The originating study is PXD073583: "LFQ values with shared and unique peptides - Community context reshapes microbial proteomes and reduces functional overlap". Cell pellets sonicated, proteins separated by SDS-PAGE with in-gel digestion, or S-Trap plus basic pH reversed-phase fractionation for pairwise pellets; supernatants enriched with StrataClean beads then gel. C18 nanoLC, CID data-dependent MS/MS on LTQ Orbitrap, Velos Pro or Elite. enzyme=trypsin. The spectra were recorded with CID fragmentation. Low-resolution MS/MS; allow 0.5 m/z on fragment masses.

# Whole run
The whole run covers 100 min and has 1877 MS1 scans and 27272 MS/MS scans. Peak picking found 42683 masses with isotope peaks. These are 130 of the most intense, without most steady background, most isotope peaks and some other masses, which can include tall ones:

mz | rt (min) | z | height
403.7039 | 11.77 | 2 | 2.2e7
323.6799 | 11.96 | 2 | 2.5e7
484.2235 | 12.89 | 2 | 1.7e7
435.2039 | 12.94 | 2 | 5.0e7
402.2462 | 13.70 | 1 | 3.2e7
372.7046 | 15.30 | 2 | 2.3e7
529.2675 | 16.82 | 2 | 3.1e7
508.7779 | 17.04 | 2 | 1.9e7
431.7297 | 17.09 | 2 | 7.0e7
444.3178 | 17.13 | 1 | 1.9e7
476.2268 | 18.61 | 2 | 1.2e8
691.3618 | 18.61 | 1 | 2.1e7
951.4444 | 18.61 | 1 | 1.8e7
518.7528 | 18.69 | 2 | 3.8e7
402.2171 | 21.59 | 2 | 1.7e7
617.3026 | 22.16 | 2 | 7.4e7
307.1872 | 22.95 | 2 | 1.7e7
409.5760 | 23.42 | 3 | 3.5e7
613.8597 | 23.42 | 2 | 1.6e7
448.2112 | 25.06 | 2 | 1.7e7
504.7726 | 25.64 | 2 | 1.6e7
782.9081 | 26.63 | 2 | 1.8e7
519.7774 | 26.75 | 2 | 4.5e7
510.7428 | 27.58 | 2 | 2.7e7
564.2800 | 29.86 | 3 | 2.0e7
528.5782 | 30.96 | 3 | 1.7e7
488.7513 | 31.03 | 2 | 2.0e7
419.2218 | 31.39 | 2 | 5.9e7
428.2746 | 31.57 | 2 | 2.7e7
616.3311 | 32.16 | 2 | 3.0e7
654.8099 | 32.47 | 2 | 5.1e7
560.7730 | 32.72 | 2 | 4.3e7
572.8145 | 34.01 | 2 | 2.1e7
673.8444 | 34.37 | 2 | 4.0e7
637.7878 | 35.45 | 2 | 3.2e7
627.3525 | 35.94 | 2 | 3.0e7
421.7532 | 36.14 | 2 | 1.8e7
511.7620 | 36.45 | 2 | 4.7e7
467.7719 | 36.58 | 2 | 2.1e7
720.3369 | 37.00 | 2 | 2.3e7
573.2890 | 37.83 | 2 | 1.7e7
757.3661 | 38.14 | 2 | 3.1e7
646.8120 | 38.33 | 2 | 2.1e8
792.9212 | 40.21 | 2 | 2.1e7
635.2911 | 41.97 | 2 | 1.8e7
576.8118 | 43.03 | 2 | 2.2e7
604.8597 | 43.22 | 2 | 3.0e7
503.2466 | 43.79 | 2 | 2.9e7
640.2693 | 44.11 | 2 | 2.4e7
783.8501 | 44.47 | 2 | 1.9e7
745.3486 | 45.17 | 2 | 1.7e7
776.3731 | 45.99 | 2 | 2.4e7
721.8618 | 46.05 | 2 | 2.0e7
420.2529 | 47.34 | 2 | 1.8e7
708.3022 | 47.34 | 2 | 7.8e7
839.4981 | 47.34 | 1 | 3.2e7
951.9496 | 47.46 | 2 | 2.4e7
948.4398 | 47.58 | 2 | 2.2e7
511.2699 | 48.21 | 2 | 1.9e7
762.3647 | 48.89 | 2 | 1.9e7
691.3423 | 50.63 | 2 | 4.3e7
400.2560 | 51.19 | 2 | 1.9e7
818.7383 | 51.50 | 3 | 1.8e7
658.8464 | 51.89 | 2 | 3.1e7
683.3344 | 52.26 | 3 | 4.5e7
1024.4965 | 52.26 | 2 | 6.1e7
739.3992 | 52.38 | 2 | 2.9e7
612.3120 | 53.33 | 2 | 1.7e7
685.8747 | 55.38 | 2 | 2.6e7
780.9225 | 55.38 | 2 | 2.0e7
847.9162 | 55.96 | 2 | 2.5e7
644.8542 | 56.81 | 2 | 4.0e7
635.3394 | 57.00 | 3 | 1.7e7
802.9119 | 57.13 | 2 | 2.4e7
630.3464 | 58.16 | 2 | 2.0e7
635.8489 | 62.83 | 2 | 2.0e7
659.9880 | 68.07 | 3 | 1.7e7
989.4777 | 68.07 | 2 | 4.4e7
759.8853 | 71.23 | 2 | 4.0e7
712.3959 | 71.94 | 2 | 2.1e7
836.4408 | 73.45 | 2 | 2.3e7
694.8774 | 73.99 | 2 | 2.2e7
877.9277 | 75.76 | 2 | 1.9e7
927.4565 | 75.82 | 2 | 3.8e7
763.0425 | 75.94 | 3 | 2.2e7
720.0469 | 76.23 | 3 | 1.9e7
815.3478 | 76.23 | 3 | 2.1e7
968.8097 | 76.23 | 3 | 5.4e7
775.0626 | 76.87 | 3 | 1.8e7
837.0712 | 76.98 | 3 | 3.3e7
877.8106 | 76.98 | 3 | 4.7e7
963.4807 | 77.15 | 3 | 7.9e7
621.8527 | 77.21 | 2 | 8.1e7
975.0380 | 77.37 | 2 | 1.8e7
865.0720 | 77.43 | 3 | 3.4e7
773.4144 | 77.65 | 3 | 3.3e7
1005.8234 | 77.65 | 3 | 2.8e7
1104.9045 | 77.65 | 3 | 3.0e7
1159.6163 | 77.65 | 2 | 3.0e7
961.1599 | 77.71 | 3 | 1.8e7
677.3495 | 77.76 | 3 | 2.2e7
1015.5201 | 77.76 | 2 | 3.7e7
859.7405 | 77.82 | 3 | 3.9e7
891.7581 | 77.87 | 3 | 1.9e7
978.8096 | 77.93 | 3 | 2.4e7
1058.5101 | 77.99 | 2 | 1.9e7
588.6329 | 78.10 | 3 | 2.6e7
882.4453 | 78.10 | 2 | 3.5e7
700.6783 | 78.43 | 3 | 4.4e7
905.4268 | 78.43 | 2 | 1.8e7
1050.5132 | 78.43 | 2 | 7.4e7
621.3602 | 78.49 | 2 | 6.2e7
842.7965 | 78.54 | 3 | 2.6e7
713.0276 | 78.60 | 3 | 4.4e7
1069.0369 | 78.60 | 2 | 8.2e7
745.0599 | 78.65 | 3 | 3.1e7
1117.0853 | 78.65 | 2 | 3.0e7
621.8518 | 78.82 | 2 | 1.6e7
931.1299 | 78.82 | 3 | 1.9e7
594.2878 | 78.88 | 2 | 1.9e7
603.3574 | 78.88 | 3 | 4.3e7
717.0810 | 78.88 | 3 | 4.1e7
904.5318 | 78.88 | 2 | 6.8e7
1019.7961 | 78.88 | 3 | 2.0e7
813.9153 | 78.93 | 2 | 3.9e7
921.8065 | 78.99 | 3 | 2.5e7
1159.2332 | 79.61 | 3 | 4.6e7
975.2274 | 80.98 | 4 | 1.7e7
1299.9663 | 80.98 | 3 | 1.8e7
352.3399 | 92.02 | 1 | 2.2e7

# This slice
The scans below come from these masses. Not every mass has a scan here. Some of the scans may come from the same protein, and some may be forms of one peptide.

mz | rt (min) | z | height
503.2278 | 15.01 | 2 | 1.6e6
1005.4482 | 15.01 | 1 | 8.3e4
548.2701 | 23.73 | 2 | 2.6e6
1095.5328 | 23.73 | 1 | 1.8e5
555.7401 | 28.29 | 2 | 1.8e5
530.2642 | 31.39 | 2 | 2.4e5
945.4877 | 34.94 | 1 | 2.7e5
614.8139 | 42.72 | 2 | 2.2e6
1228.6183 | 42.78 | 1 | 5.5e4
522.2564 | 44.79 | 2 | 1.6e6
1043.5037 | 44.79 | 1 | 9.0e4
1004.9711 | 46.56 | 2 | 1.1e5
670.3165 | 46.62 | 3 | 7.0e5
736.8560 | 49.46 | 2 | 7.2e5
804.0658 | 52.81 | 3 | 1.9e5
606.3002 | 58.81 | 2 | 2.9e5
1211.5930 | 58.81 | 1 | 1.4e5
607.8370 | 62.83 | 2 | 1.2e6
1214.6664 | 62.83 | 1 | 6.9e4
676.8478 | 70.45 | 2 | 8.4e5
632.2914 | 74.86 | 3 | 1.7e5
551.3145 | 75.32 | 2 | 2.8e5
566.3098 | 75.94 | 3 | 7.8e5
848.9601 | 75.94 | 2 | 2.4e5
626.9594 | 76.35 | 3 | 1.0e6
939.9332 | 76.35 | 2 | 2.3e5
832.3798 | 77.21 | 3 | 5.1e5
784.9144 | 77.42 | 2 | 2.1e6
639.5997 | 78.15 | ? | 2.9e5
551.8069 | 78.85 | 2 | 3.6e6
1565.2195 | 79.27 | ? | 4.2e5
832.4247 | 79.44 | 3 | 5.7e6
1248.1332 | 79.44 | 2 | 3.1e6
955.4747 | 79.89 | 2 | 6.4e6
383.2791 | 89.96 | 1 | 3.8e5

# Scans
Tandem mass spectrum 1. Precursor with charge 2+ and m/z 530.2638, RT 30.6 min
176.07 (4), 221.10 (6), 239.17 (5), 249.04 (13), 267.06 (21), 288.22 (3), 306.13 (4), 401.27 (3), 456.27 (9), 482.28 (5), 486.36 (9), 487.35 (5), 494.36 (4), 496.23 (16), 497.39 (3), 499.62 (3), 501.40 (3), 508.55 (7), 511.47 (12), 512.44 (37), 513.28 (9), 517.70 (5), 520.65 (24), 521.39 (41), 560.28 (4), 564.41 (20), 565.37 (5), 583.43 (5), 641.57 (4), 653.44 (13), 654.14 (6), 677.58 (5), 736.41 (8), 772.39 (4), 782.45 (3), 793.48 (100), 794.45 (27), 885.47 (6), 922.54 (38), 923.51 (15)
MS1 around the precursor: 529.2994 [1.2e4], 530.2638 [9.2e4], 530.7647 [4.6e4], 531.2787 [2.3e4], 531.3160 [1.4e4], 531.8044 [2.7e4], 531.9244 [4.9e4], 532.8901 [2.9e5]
Peak labels: 288.22: y2+; 401.27: y3+; 564.41: y4+; 736.41: y6+; 793.48: y7+; 922.54: y8+; 267.06: b2+; 496.23: b5+; 772.39: b7+; 885.47: b8+; 306.13: b3-H2O+; 239.17: a2+; 249.04: b2-H2O+ or b5++; 521.39: prec-H2O++; 497.39: b5+ isotope; 565.37: y4+ isotope; 794.45: y7+ isotope; 923.51: y8+ isotope
Proposed peptide: HEGGDYILR
How sure: 0.99

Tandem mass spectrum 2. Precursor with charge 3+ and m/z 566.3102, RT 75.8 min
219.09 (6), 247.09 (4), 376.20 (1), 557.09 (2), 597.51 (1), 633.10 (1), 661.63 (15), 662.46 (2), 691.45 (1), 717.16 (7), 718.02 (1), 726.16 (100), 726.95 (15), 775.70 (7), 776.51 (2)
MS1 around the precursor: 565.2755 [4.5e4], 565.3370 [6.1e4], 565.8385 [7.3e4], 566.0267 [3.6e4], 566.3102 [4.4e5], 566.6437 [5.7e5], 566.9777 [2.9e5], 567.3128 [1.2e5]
Peak labels: 661.63: y12++; 726.16: y13++; 775.70: y14++; 247.09: b2+; 376.20: b3+; 717.16: y13-H2O++; 219.09: a2+
Proposed peptide: FVEGATELIYDALKK
How sure: 0.90

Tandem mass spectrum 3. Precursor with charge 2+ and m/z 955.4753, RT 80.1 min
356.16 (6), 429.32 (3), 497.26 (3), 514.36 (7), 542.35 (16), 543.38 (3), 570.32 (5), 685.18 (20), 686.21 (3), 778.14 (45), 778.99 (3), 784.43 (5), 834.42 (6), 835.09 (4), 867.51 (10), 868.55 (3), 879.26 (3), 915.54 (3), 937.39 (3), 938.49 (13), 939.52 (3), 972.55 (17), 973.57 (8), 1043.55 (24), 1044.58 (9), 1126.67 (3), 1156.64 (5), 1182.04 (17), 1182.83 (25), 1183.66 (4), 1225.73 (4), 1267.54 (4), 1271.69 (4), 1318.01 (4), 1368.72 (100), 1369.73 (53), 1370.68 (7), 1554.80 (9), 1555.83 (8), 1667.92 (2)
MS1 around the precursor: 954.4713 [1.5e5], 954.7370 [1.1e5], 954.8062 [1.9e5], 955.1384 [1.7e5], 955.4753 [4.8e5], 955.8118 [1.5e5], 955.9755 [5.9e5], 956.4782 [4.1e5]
Peak labels: 570.32: y4+; 784.43: y6+; 915.54: y7+; 972.55: y8+; 1043.55: y9+; 1156.64: y10+; 1271.69: y11+; 1368.72: y12+; 1554.80: y13+; 778.14: y13++; 1667.92: y14+; 834.42: y14++; 356.16: b3+; 542.35: b4+; 867.51: b7+; 938.49: b8+; 1126.67: b10+; 1225.73: b11+; 514.36: a4+; 685.18: y12++ or y5+; 543.38: b4+ isotope; 868.55: b7+ isotope; 939.52: b8+ isotope; 973.57: y8+ isotope; 1044.58: y9+ isotope; 1369.73: y12+ isotope; 1555.83: y13+ isotope
Proposed peptide: IEIWPDIAGMVDFFEK
How sure: 0.99

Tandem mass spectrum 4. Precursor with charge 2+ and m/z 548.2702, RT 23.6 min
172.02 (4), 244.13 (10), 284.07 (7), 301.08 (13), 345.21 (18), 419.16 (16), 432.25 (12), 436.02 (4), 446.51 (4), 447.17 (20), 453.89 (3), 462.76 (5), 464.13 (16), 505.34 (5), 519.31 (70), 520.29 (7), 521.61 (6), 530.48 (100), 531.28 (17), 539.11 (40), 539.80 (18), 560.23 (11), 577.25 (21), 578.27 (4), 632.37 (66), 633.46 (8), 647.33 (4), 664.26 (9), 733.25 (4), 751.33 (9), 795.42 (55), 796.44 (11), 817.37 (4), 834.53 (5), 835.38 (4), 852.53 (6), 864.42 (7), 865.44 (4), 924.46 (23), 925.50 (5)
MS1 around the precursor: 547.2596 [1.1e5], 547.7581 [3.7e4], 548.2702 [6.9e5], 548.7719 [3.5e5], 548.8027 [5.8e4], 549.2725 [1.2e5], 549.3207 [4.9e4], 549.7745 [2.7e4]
Peak labels: 244.13: y2+; 345.21: y3+; 432.25: y4+; 519.31: y5+; 632.37: y6+; 795.42: y7+; 924.46: y8+; 462.76: y8++; 172.02: b2+; 301.08: b3+; 464.13: b4+; 577.25: b5+; 664.26: b6+; 751.33: b7+; 852.53: b8+; 284.07: b3-NH3+; 447.17: b4-NH3+; 560.23: b5-NH3+; 647.33: b6-NH3+; 733.25: b7-H2O+; 539.11: prec-H2O++; 520.29: y5+ isotope; 578.27: b5+ isotope; 633.46: y6+ isotope; 796.44: y7+ isotope; 925.50: y8+ isotope
Proposed peptide: GNEYISSTPK
How sure: 0.99

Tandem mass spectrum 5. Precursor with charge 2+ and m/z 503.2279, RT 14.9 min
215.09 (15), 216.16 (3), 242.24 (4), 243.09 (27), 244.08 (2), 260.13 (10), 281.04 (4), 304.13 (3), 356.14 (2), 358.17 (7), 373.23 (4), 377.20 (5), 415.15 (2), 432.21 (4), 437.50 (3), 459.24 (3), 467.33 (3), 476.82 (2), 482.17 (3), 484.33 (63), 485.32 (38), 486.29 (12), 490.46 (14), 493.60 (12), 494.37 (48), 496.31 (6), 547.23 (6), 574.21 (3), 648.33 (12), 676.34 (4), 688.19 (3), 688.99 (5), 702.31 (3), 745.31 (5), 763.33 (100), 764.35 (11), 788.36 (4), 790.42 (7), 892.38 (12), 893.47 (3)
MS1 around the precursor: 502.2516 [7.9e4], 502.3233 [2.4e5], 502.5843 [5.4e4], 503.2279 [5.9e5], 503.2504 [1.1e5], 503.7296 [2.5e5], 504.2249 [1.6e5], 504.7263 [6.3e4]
Peak labels: 304.13: y2+; 432.21: y3+; 547.23: y4+; 648.33: y5+; 763.33: y6+; 892.38: y7+; 243.09: b2+; 358.17: b3+; 459.24: b4+; 574.21: b5+; 702.31: b6+; 415.15: y3-NH3+; 745.31: y6-H2O+; 215.09: a2+; 494.37: prec-H2O++; 764.35: y6+ isotope; 893.47: y7+ isotope
Proposed peptide: IEDTDQER
How sure: 0.99

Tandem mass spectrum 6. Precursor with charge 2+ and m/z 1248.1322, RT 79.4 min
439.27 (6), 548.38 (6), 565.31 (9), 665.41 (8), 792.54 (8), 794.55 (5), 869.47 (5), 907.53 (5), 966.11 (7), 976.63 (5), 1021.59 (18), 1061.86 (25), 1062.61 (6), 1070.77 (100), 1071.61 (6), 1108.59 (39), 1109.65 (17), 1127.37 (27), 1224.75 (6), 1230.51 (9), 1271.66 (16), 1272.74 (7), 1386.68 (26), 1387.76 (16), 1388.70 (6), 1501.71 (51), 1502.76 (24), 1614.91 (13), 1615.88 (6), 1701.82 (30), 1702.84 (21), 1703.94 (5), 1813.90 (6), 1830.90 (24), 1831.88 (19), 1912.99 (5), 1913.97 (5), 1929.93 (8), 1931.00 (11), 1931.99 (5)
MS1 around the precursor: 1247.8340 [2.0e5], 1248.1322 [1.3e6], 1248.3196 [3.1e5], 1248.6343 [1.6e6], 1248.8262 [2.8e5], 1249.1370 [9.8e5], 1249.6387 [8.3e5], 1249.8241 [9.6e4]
Peak labels: 565.31: y5+; 792.54: y7+; 907.53: y8+; 1021.59: y9+; 1108.59: y10+; 1271.66: y11+; 1386.68: y12+; 1501.71: y13+; 1614.91: y14+; 1701.82: y15+; 1830.90: y16+; 1929.93: y17+; 1070.77: y19++; 1127.37: y20++; 665.41: b6+; 794.55: b7+; 1109.65: b10+; 1224.75: b11+; 1387.76: b12+; 1931.00: b17+; 1813.90: y16-NH3+; 976.63: b9-H2O+; 1272.74: y11+ isotope; 1388.70: b12+ isotope; 1502.76: y13+ isotope; 1615.88: y14+ isotope; 1702.84: y15+ isotope; 1831.88: y16+ isotope; 1931.99: b17+ isotope
Proposed peptide: ELLPLVESIDDYSNDNLFASIK
How sure: 0.99

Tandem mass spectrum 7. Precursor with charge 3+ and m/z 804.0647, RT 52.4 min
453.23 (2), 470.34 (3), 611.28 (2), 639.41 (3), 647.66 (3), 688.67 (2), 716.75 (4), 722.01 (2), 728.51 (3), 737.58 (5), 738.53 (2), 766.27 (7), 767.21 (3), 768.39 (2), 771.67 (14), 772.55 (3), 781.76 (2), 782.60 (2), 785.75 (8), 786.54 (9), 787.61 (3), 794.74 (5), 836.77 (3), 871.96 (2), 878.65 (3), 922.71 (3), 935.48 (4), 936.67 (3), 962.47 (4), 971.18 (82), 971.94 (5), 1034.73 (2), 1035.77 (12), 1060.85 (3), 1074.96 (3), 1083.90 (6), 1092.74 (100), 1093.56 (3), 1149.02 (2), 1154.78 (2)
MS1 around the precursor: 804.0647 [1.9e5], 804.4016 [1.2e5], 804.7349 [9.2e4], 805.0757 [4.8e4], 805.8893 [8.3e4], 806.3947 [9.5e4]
Peak labels: 785.75: y15++; 639.41: b13++
Proposed peptide: TGLKHDEGPDIGGPVGPYVQSER with an M+2 precursor
How sure: 0.75

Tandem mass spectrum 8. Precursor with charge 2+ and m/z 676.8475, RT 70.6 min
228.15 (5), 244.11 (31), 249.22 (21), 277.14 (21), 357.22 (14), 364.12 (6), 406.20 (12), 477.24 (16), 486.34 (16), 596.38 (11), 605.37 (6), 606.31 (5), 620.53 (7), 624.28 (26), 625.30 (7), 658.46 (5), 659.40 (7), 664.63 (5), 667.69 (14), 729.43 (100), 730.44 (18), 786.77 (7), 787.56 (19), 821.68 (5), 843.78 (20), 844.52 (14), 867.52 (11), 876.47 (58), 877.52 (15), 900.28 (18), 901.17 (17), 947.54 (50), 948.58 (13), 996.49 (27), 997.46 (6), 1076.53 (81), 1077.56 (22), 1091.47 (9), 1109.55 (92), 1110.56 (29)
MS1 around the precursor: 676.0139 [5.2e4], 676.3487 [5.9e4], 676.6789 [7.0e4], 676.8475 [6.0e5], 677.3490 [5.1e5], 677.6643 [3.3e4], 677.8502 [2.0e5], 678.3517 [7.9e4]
Peak labels: 244.11: y2+; 357.22: y3+; 486.34: y4+; 729.43: y6+; 876.47: y7+; 947.54: y8+; 1076.53: y9+; 620.53: y10++; 277.14: b2+; 406.20: b3+; 477.24: b4+; 624.28: b5+; 867.52: b7+; 996.49: b8+; 1109.55: b9+; 1091.47: b9-H2O+; 249.22: a2+; 667.69: prec-H2O++; 625.30: b5+ isotope; 730.44: y6+ isotope; 877.52: y7+ isotope; 948.58: y8+ isotope; 997.46: b8+ isotope; 1077.56: y9+ isotope; 1110.56: b9+ isotope
Proposed peptide: LYEAFGWEIPK
How sure: 0.99

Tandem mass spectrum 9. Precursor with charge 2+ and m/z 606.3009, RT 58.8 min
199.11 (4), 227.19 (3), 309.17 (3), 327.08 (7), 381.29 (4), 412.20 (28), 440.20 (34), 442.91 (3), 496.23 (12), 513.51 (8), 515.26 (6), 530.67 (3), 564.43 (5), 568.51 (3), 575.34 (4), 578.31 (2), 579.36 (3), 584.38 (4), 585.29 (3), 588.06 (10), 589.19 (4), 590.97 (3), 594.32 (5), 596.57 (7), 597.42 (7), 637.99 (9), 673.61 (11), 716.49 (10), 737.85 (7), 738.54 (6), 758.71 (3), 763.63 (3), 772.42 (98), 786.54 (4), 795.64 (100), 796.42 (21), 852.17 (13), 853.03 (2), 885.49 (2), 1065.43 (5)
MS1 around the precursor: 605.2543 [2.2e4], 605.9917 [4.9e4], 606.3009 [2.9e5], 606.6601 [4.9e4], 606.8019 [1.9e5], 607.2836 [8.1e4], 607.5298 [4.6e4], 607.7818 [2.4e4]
Peak labels: 381.29: y3+; 496.23: y4+; 772.42: y6+; 885.49: y7+; 515.26: y9++; 327.08: b4+; 440.20: b5+; 716.49: b7+; 1065.43: b10+; 309.17: b4-H2O+; 412.20: a5+; 575.34: a6+
Proposed peptide: [-17.0265]-QASGIYLDYAK
How sure: 0.99

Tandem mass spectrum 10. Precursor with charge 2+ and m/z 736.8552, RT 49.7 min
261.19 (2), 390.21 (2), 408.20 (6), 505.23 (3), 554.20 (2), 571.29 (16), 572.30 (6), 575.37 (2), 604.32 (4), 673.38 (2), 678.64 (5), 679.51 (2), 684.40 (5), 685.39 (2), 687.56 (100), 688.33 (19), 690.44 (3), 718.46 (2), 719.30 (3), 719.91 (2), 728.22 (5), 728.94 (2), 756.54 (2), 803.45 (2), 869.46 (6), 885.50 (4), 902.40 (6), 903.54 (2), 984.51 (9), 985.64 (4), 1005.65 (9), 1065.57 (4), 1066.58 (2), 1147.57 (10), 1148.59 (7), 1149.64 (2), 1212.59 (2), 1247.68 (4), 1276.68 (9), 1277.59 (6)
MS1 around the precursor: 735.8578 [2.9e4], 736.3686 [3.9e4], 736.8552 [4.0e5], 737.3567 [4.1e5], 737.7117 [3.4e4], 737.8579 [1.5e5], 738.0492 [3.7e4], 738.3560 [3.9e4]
Peak labels: 261.19: y2+; 408.20: y3+; 571.29: y4+; 684.40: y5+; 869.46: y7+; 984.51: y8+; 1147.57: y9+; 1276.68: y10+; 687.56: y11++; 604.32: b5+; 902.40: b8+; 1065.57: b9+; 1212.59: b10+; 390.21: y3-H2O+; 885.50: b8-NH3+; 572.30: y4+ isotope; 685.39: y5+ isotope; 903.54: b8+ isotope; 985.64: y8+ isotope; 1066.58: b9+ isotope; 1148.59: y9+ isotope; 1277.59: y10+ isotope
Proposed peptide: VPEYDNAIYFNK
How sure: 0.99

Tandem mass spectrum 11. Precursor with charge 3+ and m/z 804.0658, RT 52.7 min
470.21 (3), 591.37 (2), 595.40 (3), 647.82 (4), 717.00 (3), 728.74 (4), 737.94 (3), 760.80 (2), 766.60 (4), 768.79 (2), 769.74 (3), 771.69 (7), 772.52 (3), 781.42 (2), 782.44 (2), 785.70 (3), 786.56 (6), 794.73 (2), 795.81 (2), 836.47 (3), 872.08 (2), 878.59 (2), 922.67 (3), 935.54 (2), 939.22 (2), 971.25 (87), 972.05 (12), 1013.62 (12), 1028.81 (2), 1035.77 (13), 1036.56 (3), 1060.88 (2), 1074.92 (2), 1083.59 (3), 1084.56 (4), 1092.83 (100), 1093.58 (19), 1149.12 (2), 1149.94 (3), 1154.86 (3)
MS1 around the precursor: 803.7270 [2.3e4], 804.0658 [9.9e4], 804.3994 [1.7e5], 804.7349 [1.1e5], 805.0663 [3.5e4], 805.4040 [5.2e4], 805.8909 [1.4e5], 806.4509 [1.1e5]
Peak labels: no assignments
Proposed peptide: TGLKHDEGPDIGGPVGPYVQSER with an M+2 precursor
How sure: 0.55

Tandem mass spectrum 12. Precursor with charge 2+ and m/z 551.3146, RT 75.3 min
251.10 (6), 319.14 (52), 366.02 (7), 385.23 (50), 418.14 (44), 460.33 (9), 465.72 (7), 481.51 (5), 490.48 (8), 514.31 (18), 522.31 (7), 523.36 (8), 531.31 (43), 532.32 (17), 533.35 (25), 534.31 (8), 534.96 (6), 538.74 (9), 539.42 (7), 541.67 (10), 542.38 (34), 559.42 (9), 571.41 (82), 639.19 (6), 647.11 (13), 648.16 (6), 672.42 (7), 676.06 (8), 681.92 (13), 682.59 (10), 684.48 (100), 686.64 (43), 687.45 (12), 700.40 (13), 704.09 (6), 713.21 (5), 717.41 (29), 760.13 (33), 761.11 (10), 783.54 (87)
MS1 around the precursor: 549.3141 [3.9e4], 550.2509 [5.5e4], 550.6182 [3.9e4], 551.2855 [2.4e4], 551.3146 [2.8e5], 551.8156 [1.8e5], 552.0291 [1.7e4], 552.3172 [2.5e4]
Peak labels: 385.23: y3+; 571.41: y4+; 684.48: y5+; 783.54: y6+; 465.72: y7++; 319.14: b3+; 418.14: b4+; 531.31: b5+; 717.41: b6+; 514.31: b5-NH3+; 700.40: b6-NH3+; 542.38: prec-H2O++; 532.32: b5+ isotope
Proposed peptide: NGFVLWPLR
How sure: 0.99

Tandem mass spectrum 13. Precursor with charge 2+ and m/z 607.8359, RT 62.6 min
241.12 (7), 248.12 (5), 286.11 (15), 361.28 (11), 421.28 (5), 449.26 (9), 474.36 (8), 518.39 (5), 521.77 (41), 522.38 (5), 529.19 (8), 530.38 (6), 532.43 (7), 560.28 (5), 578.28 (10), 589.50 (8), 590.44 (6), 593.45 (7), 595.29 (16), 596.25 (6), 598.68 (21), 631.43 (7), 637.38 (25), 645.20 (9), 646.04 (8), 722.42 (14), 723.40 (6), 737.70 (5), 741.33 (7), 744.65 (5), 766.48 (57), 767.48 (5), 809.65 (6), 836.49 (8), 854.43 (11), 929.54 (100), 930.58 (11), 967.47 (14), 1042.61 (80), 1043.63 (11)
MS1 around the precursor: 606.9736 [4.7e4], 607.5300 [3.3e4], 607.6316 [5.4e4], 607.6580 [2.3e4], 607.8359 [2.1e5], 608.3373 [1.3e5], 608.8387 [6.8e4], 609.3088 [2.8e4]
Peak labels: 248.12: y2+; 361.28: y3+; 474.36: y4+; 637.38: y5+; 766.48: y6+; 929.54: y7+; 1042.61: y8+; 521.77: y8++; 286.11: b3+; 449.26: b4+; 578.28: b5+; 741.33: b6+; 854.43: b7+; 967.47: b8+; 560.28: b5-H2O+; 836.49: b7-H2O+; 421.28: a4+; 598.68: prec-H2O++; 767.48: y6+ isotope; 930.58: y7+ isotope; 1043.63: y8+ isotope
Proposed peptide: TALYEYLITK
How sure: 0.99

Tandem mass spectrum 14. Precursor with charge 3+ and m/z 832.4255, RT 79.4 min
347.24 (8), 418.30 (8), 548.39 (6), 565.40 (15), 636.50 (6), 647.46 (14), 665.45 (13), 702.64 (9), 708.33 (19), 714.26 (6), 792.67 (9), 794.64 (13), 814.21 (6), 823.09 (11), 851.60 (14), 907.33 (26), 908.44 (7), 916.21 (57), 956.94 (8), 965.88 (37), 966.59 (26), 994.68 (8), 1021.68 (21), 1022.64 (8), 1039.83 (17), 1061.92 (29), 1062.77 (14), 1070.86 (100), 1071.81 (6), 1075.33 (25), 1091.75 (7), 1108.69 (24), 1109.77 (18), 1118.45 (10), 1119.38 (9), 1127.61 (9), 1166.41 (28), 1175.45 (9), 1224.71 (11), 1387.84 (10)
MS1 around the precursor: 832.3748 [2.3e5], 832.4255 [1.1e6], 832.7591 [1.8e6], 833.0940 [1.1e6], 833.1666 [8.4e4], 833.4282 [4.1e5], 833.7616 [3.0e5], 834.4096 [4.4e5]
Same neutral mass as scan 6, in a different charge state and at about the same time. The peaks in common include that scan's b7+, b11+, b12+, y5+, y7+, y9+, y10+ and y19++.
Peak labels: 347.24: y3+; 418.30: y4+; 565.40: y5+; 792.67: y7+; 1021.68: y9+; 1108.69: y10+; 636.50: y11++; 851.60: y15++; 916.21: y16++; 965.88: y17++; 1070.86: y19++; 665.45: b6+; 794.64: b7+; 994.68: b9+; 1224.71: b11+; 1387.84: b12+; 1039.83: b18++; 1075.33: b19++; 647.46: b6-H2O+; 1166.41: b21-H2O++; 1118.45: y20-H2O++ or b20++; 1175.45: b21++ or y21-NH3++; 1022.64: y9+ isotope
Proposed peptide: ELLPLVESIDDYSNDNLFASIK
How sure: 0.99

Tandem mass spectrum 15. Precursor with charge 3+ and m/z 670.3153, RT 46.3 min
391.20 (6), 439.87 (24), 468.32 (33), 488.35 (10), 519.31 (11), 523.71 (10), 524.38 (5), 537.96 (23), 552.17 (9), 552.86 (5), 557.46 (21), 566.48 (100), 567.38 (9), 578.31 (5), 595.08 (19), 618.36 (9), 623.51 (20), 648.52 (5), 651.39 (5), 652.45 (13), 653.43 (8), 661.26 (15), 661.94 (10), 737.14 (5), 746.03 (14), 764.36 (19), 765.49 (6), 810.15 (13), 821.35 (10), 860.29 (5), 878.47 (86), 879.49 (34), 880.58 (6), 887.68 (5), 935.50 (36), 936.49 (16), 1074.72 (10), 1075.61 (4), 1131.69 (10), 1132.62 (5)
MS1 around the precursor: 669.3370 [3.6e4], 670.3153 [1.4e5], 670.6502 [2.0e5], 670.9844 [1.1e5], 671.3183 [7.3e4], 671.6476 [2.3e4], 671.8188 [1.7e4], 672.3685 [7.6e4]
Peak labels: 391.20: y3+; 519.31: y4+; 618.36: y5+; 878.47: y7+; 935.50: y8+; 468.32: y8++; 595.08: y11++; 623.51: y12++; 651.39: b6+; 764.36: b7+; 821.35: b8+; 488.35: b10++; 537.96: b11++; 746.03: b15++; 810.15: b16++; 439.87: b9++ or y7++; 557.46: b12-H2O++ or y10-H2O++; 566.48: y10++ or b12++; 1131.69: y10+ or b12+; 765.49: b7+ isotope; 879.49: y7+ isotope
Proposed peptide: HDEGPDIGGPVGPYVQSER
How sure: 0.99

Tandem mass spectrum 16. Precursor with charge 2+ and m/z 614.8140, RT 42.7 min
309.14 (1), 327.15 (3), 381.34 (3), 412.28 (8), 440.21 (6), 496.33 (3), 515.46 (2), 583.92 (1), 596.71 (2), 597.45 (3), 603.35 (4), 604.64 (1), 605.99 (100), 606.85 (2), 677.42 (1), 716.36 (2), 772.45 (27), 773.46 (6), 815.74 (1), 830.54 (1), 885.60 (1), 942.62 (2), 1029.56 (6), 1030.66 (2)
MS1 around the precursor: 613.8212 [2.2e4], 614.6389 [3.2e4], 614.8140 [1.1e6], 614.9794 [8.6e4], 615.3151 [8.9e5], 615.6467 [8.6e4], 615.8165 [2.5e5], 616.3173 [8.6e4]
Against scan 9, the neutral mass is about 17.03 Da heavier. Shared peaks include that scan's y3+, y4+ and y6+.
Peak labels: 381.34: y3+; 496.33: y4+; 772.45: y6+; 1029.56: y9+; 327.15: b4-NH3+; 440.21: b5-NH3+; 603.35: b6-NH3+; 830.54: b8-H2O+; 605.99: prec-H2O++; 773.46: y6+ isotope; 1030.66: y9+ isotope
Proposed peptide: QASGIYLDYAK
How sure: 0.99

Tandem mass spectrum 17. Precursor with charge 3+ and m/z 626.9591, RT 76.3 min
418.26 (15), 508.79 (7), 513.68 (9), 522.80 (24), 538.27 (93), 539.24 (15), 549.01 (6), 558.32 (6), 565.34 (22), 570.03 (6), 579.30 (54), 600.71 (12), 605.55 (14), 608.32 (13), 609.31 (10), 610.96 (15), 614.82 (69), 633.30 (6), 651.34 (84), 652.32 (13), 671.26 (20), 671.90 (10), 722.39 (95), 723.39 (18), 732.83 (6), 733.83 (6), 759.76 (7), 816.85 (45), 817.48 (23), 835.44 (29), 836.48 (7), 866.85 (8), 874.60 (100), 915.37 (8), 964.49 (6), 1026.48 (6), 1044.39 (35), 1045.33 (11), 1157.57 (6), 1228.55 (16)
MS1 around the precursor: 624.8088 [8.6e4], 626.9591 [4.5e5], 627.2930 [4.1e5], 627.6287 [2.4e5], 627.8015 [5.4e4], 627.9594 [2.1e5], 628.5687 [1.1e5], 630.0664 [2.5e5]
Peak labels: 538.27: y4+; 651.34: y5+; 722.39: y6+; 835.44: y7+; 418.26: y7++; 964.49: y8+; 816.85: y13++; 874.60: y14++; 915.37: b7+; 1044.39: b8+; 522.80: b8++; 1157.57: b9+; 579.30: b9++; 1228.55: b10+; 614.82: b10++; 671.26: b11++; 866.85: b14++; 633.30: y5-H2O+; 1026.48: b8-H2O+; 513.68: b8-H2O++; 539.24: y4+ isotope; 652.32: y5+ isotope; 723.39: y6+ isotope; 836.48: y7+ isotope; 1045.33: b8+ isotope
Proposed peptide: MDDDKFYELALPYMK
How sure: 0.99

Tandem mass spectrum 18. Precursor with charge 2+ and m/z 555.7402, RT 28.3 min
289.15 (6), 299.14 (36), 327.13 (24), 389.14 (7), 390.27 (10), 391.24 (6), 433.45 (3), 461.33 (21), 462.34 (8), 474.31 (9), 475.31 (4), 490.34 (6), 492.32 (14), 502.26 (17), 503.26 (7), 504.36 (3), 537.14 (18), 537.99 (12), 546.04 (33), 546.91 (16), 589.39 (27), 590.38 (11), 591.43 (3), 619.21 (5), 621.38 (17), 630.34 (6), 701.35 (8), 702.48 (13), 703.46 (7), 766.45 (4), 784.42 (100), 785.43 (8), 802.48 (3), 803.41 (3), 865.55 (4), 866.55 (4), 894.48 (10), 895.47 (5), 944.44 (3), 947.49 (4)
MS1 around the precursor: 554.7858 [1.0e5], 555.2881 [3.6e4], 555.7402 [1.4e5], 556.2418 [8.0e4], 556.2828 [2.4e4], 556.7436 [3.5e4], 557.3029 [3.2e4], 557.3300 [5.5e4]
Peak labels: 391.24: y3+; 492.32: y4+; 621.38: y5+; 784.42: y6+; 947.49: y7+; 327.13: b2+; 490.34: b3+; 619.21: b4+; 766.45: y6-H2O+; 299.14: a2+; 474.31: y4-H2O+ or y7++; 785.43: y6+ isotope
Proposed peptide: YYYETTDR
How sure: 0.99

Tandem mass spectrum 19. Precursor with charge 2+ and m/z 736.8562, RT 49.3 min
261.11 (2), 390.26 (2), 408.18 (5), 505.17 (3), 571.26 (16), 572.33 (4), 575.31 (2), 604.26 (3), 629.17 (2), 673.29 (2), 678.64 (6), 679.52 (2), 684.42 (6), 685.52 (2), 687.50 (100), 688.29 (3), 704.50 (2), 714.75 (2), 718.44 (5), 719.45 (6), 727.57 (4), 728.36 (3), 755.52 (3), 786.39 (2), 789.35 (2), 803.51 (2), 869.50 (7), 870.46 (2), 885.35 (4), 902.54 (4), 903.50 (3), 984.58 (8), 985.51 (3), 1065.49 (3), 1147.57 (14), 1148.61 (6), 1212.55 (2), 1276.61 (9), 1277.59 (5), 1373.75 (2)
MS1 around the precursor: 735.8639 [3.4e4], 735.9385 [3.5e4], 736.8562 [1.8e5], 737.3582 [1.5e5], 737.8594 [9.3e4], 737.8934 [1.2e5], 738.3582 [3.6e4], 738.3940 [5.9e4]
The same precursor as scan 10 and at about the same time. Recurring here: that scan's y3+, y4+, y5+, y7+, y8+, y9+, y10+ and y11++.
Peak labels: 261.11: y2+; 408.18: y3+; 571.26: y4+; 684.42: y5+; 755.52: y6+; 869.50: y7+; 984.58: y8+; 1147.57: y9+; 1276.61: y10+; 687.50: y11++; 604.26: b5+; 718.44: b6+; 789.35: b7+; 902.54: b8+; 1065.49: b9+; 1212.55: b10+; 390.26: y3-H2O+; 885.35: b8-NH3+; 572.33: y4+ isotope; 685.52: y5+ isotope; 870.46: y7+ isotope; 903.50: b8+ isotope; 985.51: y8+ isotope; 1148.61: y9+ isotope; 1277.59: y10+ isotope
Proposed peptide: VPEYDNAIYFNK
How sure: 0.99

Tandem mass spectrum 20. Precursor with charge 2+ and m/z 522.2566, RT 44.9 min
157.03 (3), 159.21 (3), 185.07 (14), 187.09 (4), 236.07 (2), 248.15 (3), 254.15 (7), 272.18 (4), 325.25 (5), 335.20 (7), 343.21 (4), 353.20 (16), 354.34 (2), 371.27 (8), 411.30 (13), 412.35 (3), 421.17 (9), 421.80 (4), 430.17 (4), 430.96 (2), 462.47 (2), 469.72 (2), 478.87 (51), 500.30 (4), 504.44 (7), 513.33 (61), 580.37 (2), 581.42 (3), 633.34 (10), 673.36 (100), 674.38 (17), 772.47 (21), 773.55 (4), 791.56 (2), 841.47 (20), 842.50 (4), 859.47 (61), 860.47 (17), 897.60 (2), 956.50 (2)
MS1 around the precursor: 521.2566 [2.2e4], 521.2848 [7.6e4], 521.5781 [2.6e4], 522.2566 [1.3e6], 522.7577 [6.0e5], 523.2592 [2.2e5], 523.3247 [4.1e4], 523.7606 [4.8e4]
Peak labels: 248.15: y2+; 411.30: y3+; 673.36: y5+; 772.47: y6+; 859.47: y7+; 430.17: y7++; 956.50: y8+; 478.87: y8++; 185.07: b2+; 272.18: b3+; 371.27: b4+; 633.34: b6+; 841.47: y7-H2O+; 421.17: y7-H2O++; 254.15: b3-H2O+; 353.20: b4-H2O+; 500.30: b5-H2O+; 157.03: a2+; 343.21: a4+; 513.33: prec-H2O++; 354.34: b4-H2O+ isotope; 412.35: y3+ isotope; 674.38: y5+ isotope; 773.55: y6+ isotope; 860.47: y7+ isotope
Proposed peptide: SPSVFDYTK
How sure: 0.99

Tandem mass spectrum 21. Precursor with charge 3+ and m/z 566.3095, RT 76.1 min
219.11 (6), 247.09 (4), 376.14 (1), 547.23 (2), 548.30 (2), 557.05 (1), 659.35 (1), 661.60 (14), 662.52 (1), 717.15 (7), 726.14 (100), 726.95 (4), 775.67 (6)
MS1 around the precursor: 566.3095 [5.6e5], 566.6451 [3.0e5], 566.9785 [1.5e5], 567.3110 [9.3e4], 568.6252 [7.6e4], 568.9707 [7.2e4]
Same precursor as scan 2 and at about the same time. Shared peaks include that scan's b2+, b3+, y12++, y13++ and y14++.
Peak labels: 661.60: y12++; 726.14: y13++; 775.67: y14++; 247.09: b2+; 376.14: b3+; 219.11: a2+
Proposed peptide: FVEGATELIYDALKK
How sure: 0.90

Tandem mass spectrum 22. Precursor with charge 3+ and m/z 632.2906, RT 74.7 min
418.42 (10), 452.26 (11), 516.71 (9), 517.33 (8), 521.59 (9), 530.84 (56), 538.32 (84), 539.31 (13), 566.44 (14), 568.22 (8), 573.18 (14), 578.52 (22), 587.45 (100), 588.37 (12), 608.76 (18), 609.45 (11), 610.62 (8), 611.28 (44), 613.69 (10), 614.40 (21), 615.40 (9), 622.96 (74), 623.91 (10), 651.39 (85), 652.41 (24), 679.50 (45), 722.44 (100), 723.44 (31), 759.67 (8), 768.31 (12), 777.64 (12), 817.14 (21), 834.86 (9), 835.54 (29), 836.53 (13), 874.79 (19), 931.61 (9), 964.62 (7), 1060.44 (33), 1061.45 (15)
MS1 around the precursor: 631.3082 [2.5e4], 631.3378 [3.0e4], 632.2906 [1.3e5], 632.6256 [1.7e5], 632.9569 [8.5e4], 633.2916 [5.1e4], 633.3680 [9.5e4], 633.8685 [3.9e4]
Compared with scan 17, this peptide measures about 15.99 Da heavier. Recurring here: that scan's y4+, y5+, y6+, y7+, y7++, y8+ and y13++. Shifted by that mass, divided by the ion's charge: that scan's b8+ to 1060.44, b8++ to 530.84, b9++ to 587.45, b10++ to 622.96, b11++ to 679.50.
Peak labels: 538.32: y4+; 651.39: y5+; 722.44: y6+; 835.54: y7+; 418.42: y7++; 964.62: y8+; 759.67: y12++; 817.14: y13++; 768.31: b6+; 1060.44: b8+; 530.84: b8++; 587.45: b9++; 622.96: b10++; 679.50: b11++; 578.52: b9-H2O++; 874.79: y14++ or b14++; 539.31: y4+ isotope; 652.41: y5+ isotope; 723.44: y6+ isotope; 836.53: y7+ isotope; 1061.45: b8+ isotope
Proposed peptide: M[+15.9949]DDDKFYELALPYMK
How sure: 0.99

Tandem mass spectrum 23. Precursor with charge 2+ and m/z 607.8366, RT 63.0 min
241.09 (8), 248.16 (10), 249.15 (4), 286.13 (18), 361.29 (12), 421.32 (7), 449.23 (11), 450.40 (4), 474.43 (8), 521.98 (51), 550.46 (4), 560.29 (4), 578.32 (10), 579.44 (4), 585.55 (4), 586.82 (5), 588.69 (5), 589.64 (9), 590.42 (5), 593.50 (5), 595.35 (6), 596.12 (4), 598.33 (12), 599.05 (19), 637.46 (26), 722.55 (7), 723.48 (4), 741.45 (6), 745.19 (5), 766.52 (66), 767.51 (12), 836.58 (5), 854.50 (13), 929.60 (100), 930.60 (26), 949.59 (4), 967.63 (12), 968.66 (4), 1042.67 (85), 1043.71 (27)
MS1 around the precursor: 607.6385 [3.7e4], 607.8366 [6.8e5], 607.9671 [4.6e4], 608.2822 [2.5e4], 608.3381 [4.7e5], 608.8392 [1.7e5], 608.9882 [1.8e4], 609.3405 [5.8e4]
The same precursor as scan 13 and at about the same time. The peaks in common include scan 13's y2+, y3+, y4+, y5+, y6+, y7+, y8+ and y8++.
Peak labels: 248.16: y2+; 361.29: y3+; 474.43: y4+; 637.46: y5+; 766.52: y6+; 929.60: y7+; 1042.67: y8+; 521.98: y8++; 286.13: b3+; 449.23: b4+; 578.32: b5+; 741.45: b6+; 854.50: b7+; 967.63: b8+; 560.29: b5-H2O+; 836.58: b7-H2O+; 949.59: b8-H2O+; 421.32: a4+; 599.05: prec-H2O++; 450.40: b4+ isotope; 579.44: b5+ isotope; 767.51: y6+ isotope; 930.60: y7+ isotope; 968.66: b8+ isotope; 1043.71: y8+ isotope
Proposed peptide: TALYEYLITK
How sure: 0.99

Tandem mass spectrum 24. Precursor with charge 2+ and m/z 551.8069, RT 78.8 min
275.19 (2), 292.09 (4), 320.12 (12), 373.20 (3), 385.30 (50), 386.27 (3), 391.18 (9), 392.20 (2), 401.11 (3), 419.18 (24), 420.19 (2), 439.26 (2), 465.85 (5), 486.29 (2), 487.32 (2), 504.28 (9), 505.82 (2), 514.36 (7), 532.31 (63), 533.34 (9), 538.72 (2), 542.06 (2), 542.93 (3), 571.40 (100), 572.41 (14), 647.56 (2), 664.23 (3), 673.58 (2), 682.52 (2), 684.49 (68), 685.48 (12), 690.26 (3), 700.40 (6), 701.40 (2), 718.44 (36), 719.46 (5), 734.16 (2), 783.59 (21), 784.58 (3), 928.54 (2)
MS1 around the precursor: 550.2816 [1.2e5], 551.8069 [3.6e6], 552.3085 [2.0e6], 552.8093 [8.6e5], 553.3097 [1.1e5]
Compared with scan 12, this peptide measures about 0.98 Da heavier. Recurring here: scan 12's y3+, y4+, y5+, y6+ and y7++.
Peak labels: 385.30: y3+; 571.40: y4+; 684.49: y5+; 783.59: y6+; 465.85: y7++; 320.12: b3+; 419.18: b4+; 532.31: b5+; 718.44: b6+; 928.54: b8+; 514.36: b5-H2O+; 700.40: b6-H2O+; 292.09: a3+; 391.18: a4+; 504.28: a5+; 542.93: prec-H2O++; 386.27: y3+ isotope; 420.19: b4+ isotope; 533.34: b5+ isotope; 572.41: y4+ isotope; 685.48: y5+ isotope; 719.46: b6+ isotope; 784.58: y6+ isotope
Proposed peptide: N[+0.9840]GFVLWPLR
How sure: 0.99

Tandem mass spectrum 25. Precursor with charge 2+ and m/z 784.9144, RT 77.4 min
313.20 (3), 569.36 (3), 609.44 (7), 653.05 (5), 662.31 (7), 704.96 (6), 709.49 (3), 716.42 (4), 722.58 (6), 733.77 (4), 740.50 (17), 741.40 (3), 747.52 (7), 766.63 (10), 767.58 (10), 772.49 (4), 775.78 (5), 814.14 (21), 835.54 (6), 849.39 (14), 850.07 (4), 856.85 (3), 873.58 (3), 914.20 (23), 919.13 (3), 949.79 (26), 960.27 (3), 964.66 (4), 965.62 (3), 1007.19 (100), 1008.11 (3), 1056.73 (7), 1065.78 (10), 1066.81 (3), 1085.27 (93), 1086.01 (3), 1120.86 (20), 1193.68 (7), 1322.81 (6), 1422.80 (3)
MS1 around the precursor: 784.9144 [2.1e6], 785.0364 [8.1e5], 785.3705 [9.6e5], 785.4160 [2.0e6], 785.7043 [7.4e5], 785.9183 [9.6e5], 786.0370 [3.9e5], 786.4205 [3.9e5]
Peak labels: 609.44: y5+; 722.58: y6+; 835.54: y7+; 964.66: y8+; 1065.78: y9+; 1193.68: y11+; 1322.81: y12+; 1422.80: b13+; 313.20: y3-H2O+; 716.42: b7-H2O+; 965.62: y8+ isotope; 1066.81: y9+ isotope
Proposed peptide: FVEGATELIYDALK
How sure: 0.90

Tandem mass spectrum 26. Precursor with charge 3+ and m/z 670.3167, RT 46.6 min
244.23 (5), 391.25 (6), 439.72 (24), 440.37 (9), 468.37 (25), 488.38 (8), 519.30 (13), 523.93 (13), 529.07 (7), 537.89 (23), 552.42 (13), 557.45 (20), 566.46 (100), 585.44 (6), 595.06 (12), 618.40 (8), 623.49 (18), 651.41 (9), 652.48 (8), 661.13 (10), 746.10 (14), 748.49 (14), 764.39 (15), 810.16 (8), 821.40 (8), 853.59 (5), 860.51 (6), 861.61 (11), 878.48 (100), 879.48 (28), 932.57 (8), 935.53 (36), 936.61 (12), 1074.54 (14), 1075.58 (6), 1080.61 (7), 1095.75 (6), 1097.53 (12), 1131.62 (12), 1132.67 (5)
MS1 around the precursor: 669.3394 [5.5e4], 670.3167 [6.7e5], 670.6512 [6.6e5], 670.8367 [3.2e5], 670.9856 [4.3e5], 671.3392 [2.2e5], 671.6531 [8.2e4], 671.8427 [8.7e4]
Same precursor as scan 15 and at about the same time. Shared peaks include that scan's y3+, y4+, y5+, y7+, y8+, y8++, y11++ and y12++.
Peak labels: 391.25: y3+; 519.30: y4+; 618.40: y5+; 878.48: y7+; 935.53: y8+; 468.37: y8++; 595.06: y11++; 623.49: y12++; 651.41: b6+; 764.39: b7+; 821.40: b8+; 439.72: b9++; 488.38: b10++; 1074.54: b11+; 537.89: b11++; 746.10: b15++; 810.16: b16++; 853.59: b17++; 557.45: b12-H2O++ or y10-H2O++; 566.46: y10++ or b12++; 1131.62: y10+ or b12+; 879.48: y7+ isotope; 1075.58: b11+ isotope
Proposed peptide: HDEGPDIGGPVGPYVQSER
How sure: 0.99

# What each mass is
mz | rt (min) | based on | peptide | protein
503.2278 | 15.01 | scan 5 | IEDTDQER | gltX
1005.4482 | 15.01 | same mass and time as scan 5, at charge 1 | IEDTDQER | gltX
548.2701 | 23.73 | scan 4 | GNEYISSTPK | gltX
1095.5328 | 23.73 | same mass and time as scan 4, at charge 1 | GNEYISSTPK | gltX
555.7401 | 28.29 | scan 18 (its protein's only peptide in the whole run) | YYYETTDR | DUF4367 domain-containing protein (A0A1M5ZQ19) (rests on one peptide)
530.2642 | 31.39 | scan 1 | HEGGDYILR | gltX
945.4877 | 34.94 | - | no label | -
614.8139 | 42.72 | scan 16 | QASGIYLDYAK | gltX
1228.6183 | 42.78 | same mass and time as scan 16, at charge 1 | QASGIYLDYAK | gltX
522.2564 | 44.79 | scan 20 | SPSVFDYTK | gltX
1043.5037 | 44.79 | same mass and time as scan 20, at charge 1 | SPSVFDYTK | gltX
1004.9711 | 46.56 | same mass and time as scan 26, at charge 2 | HDEGPDIGGPVGPYVQSER | gltX
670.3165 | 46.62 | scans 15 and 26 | HDEGPDIGGPVGPYVQSER | gltX
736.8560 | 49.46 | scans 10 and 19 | VPEYDNAIYFNK | gltX
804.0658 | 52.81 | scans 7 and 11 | TGLKHDEGPDIGGPVGPYVQSER with an M+2 precursor (uncertain) | gltX, if the peptide is right
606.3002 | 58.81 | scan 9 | [-17.0265]-QASGIYLDYAK | gltX
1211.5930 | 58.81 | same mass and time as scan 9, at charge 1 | [-17.0265]-QASGIYLDYAK | gltX
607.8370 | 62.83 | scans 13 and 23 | TALYEYLITK | gltX
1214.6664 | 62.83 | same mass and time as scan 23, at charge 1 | TALYEYLITK | gltX
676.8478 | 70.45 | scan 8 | LYEAFGWEIPK | gltX
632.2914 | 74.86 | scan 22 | M[+15.9949]DDDKFYELALPYMK | gltX
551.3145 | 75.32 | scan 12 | NGFVLWPLR | gltX
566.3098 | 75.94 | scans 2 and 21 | FVEGATELIYDALKK | gltX
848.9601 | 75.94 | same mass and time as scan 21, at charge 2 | FVEGATELIYDALKK | gltX
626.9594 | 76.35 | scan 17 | MDDDKFYELALPYMK | gltX
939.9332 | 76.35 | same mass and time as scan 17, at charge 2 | MDDDKFYELALPYMK | gltX
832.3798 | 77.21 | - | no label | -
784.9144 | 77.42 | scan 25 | FVEGATELIYDALK | gltX
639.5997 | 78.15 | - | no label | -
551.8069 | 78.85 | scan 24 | N[+0.9840]GFVLWPLR | gltX
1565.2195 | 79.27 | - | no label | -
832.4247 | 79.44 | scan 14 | ELLPLVESIDDYSNDNLFASIK | gltX
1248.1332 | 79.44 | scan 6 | ELLPLVESIDDYSNDNLFASIK | gltX
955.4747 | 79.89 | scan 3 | IEIWPDIAGMVDFFEK | gltX
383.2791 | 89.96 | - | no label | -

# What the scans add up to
- Scans 1, 2, 3, 4, 5, 6, 8, 9, 10, 12, 13, 14, 15, 16, 17, 19, 20, 21, 22, 23, 24, 25 and 26: 15 peptides of Glutamate--tRNA ligase (gltX, A0A1M5WLZ5, Butyrivibrio fibrisolvens). These scans cover residues 24-65, 70-99, 216-225, 229-239, 311-319, 331-345, 365-392, 407-428 and 438-446 of its 484 residues. Scans 7 and 11 may belong here too.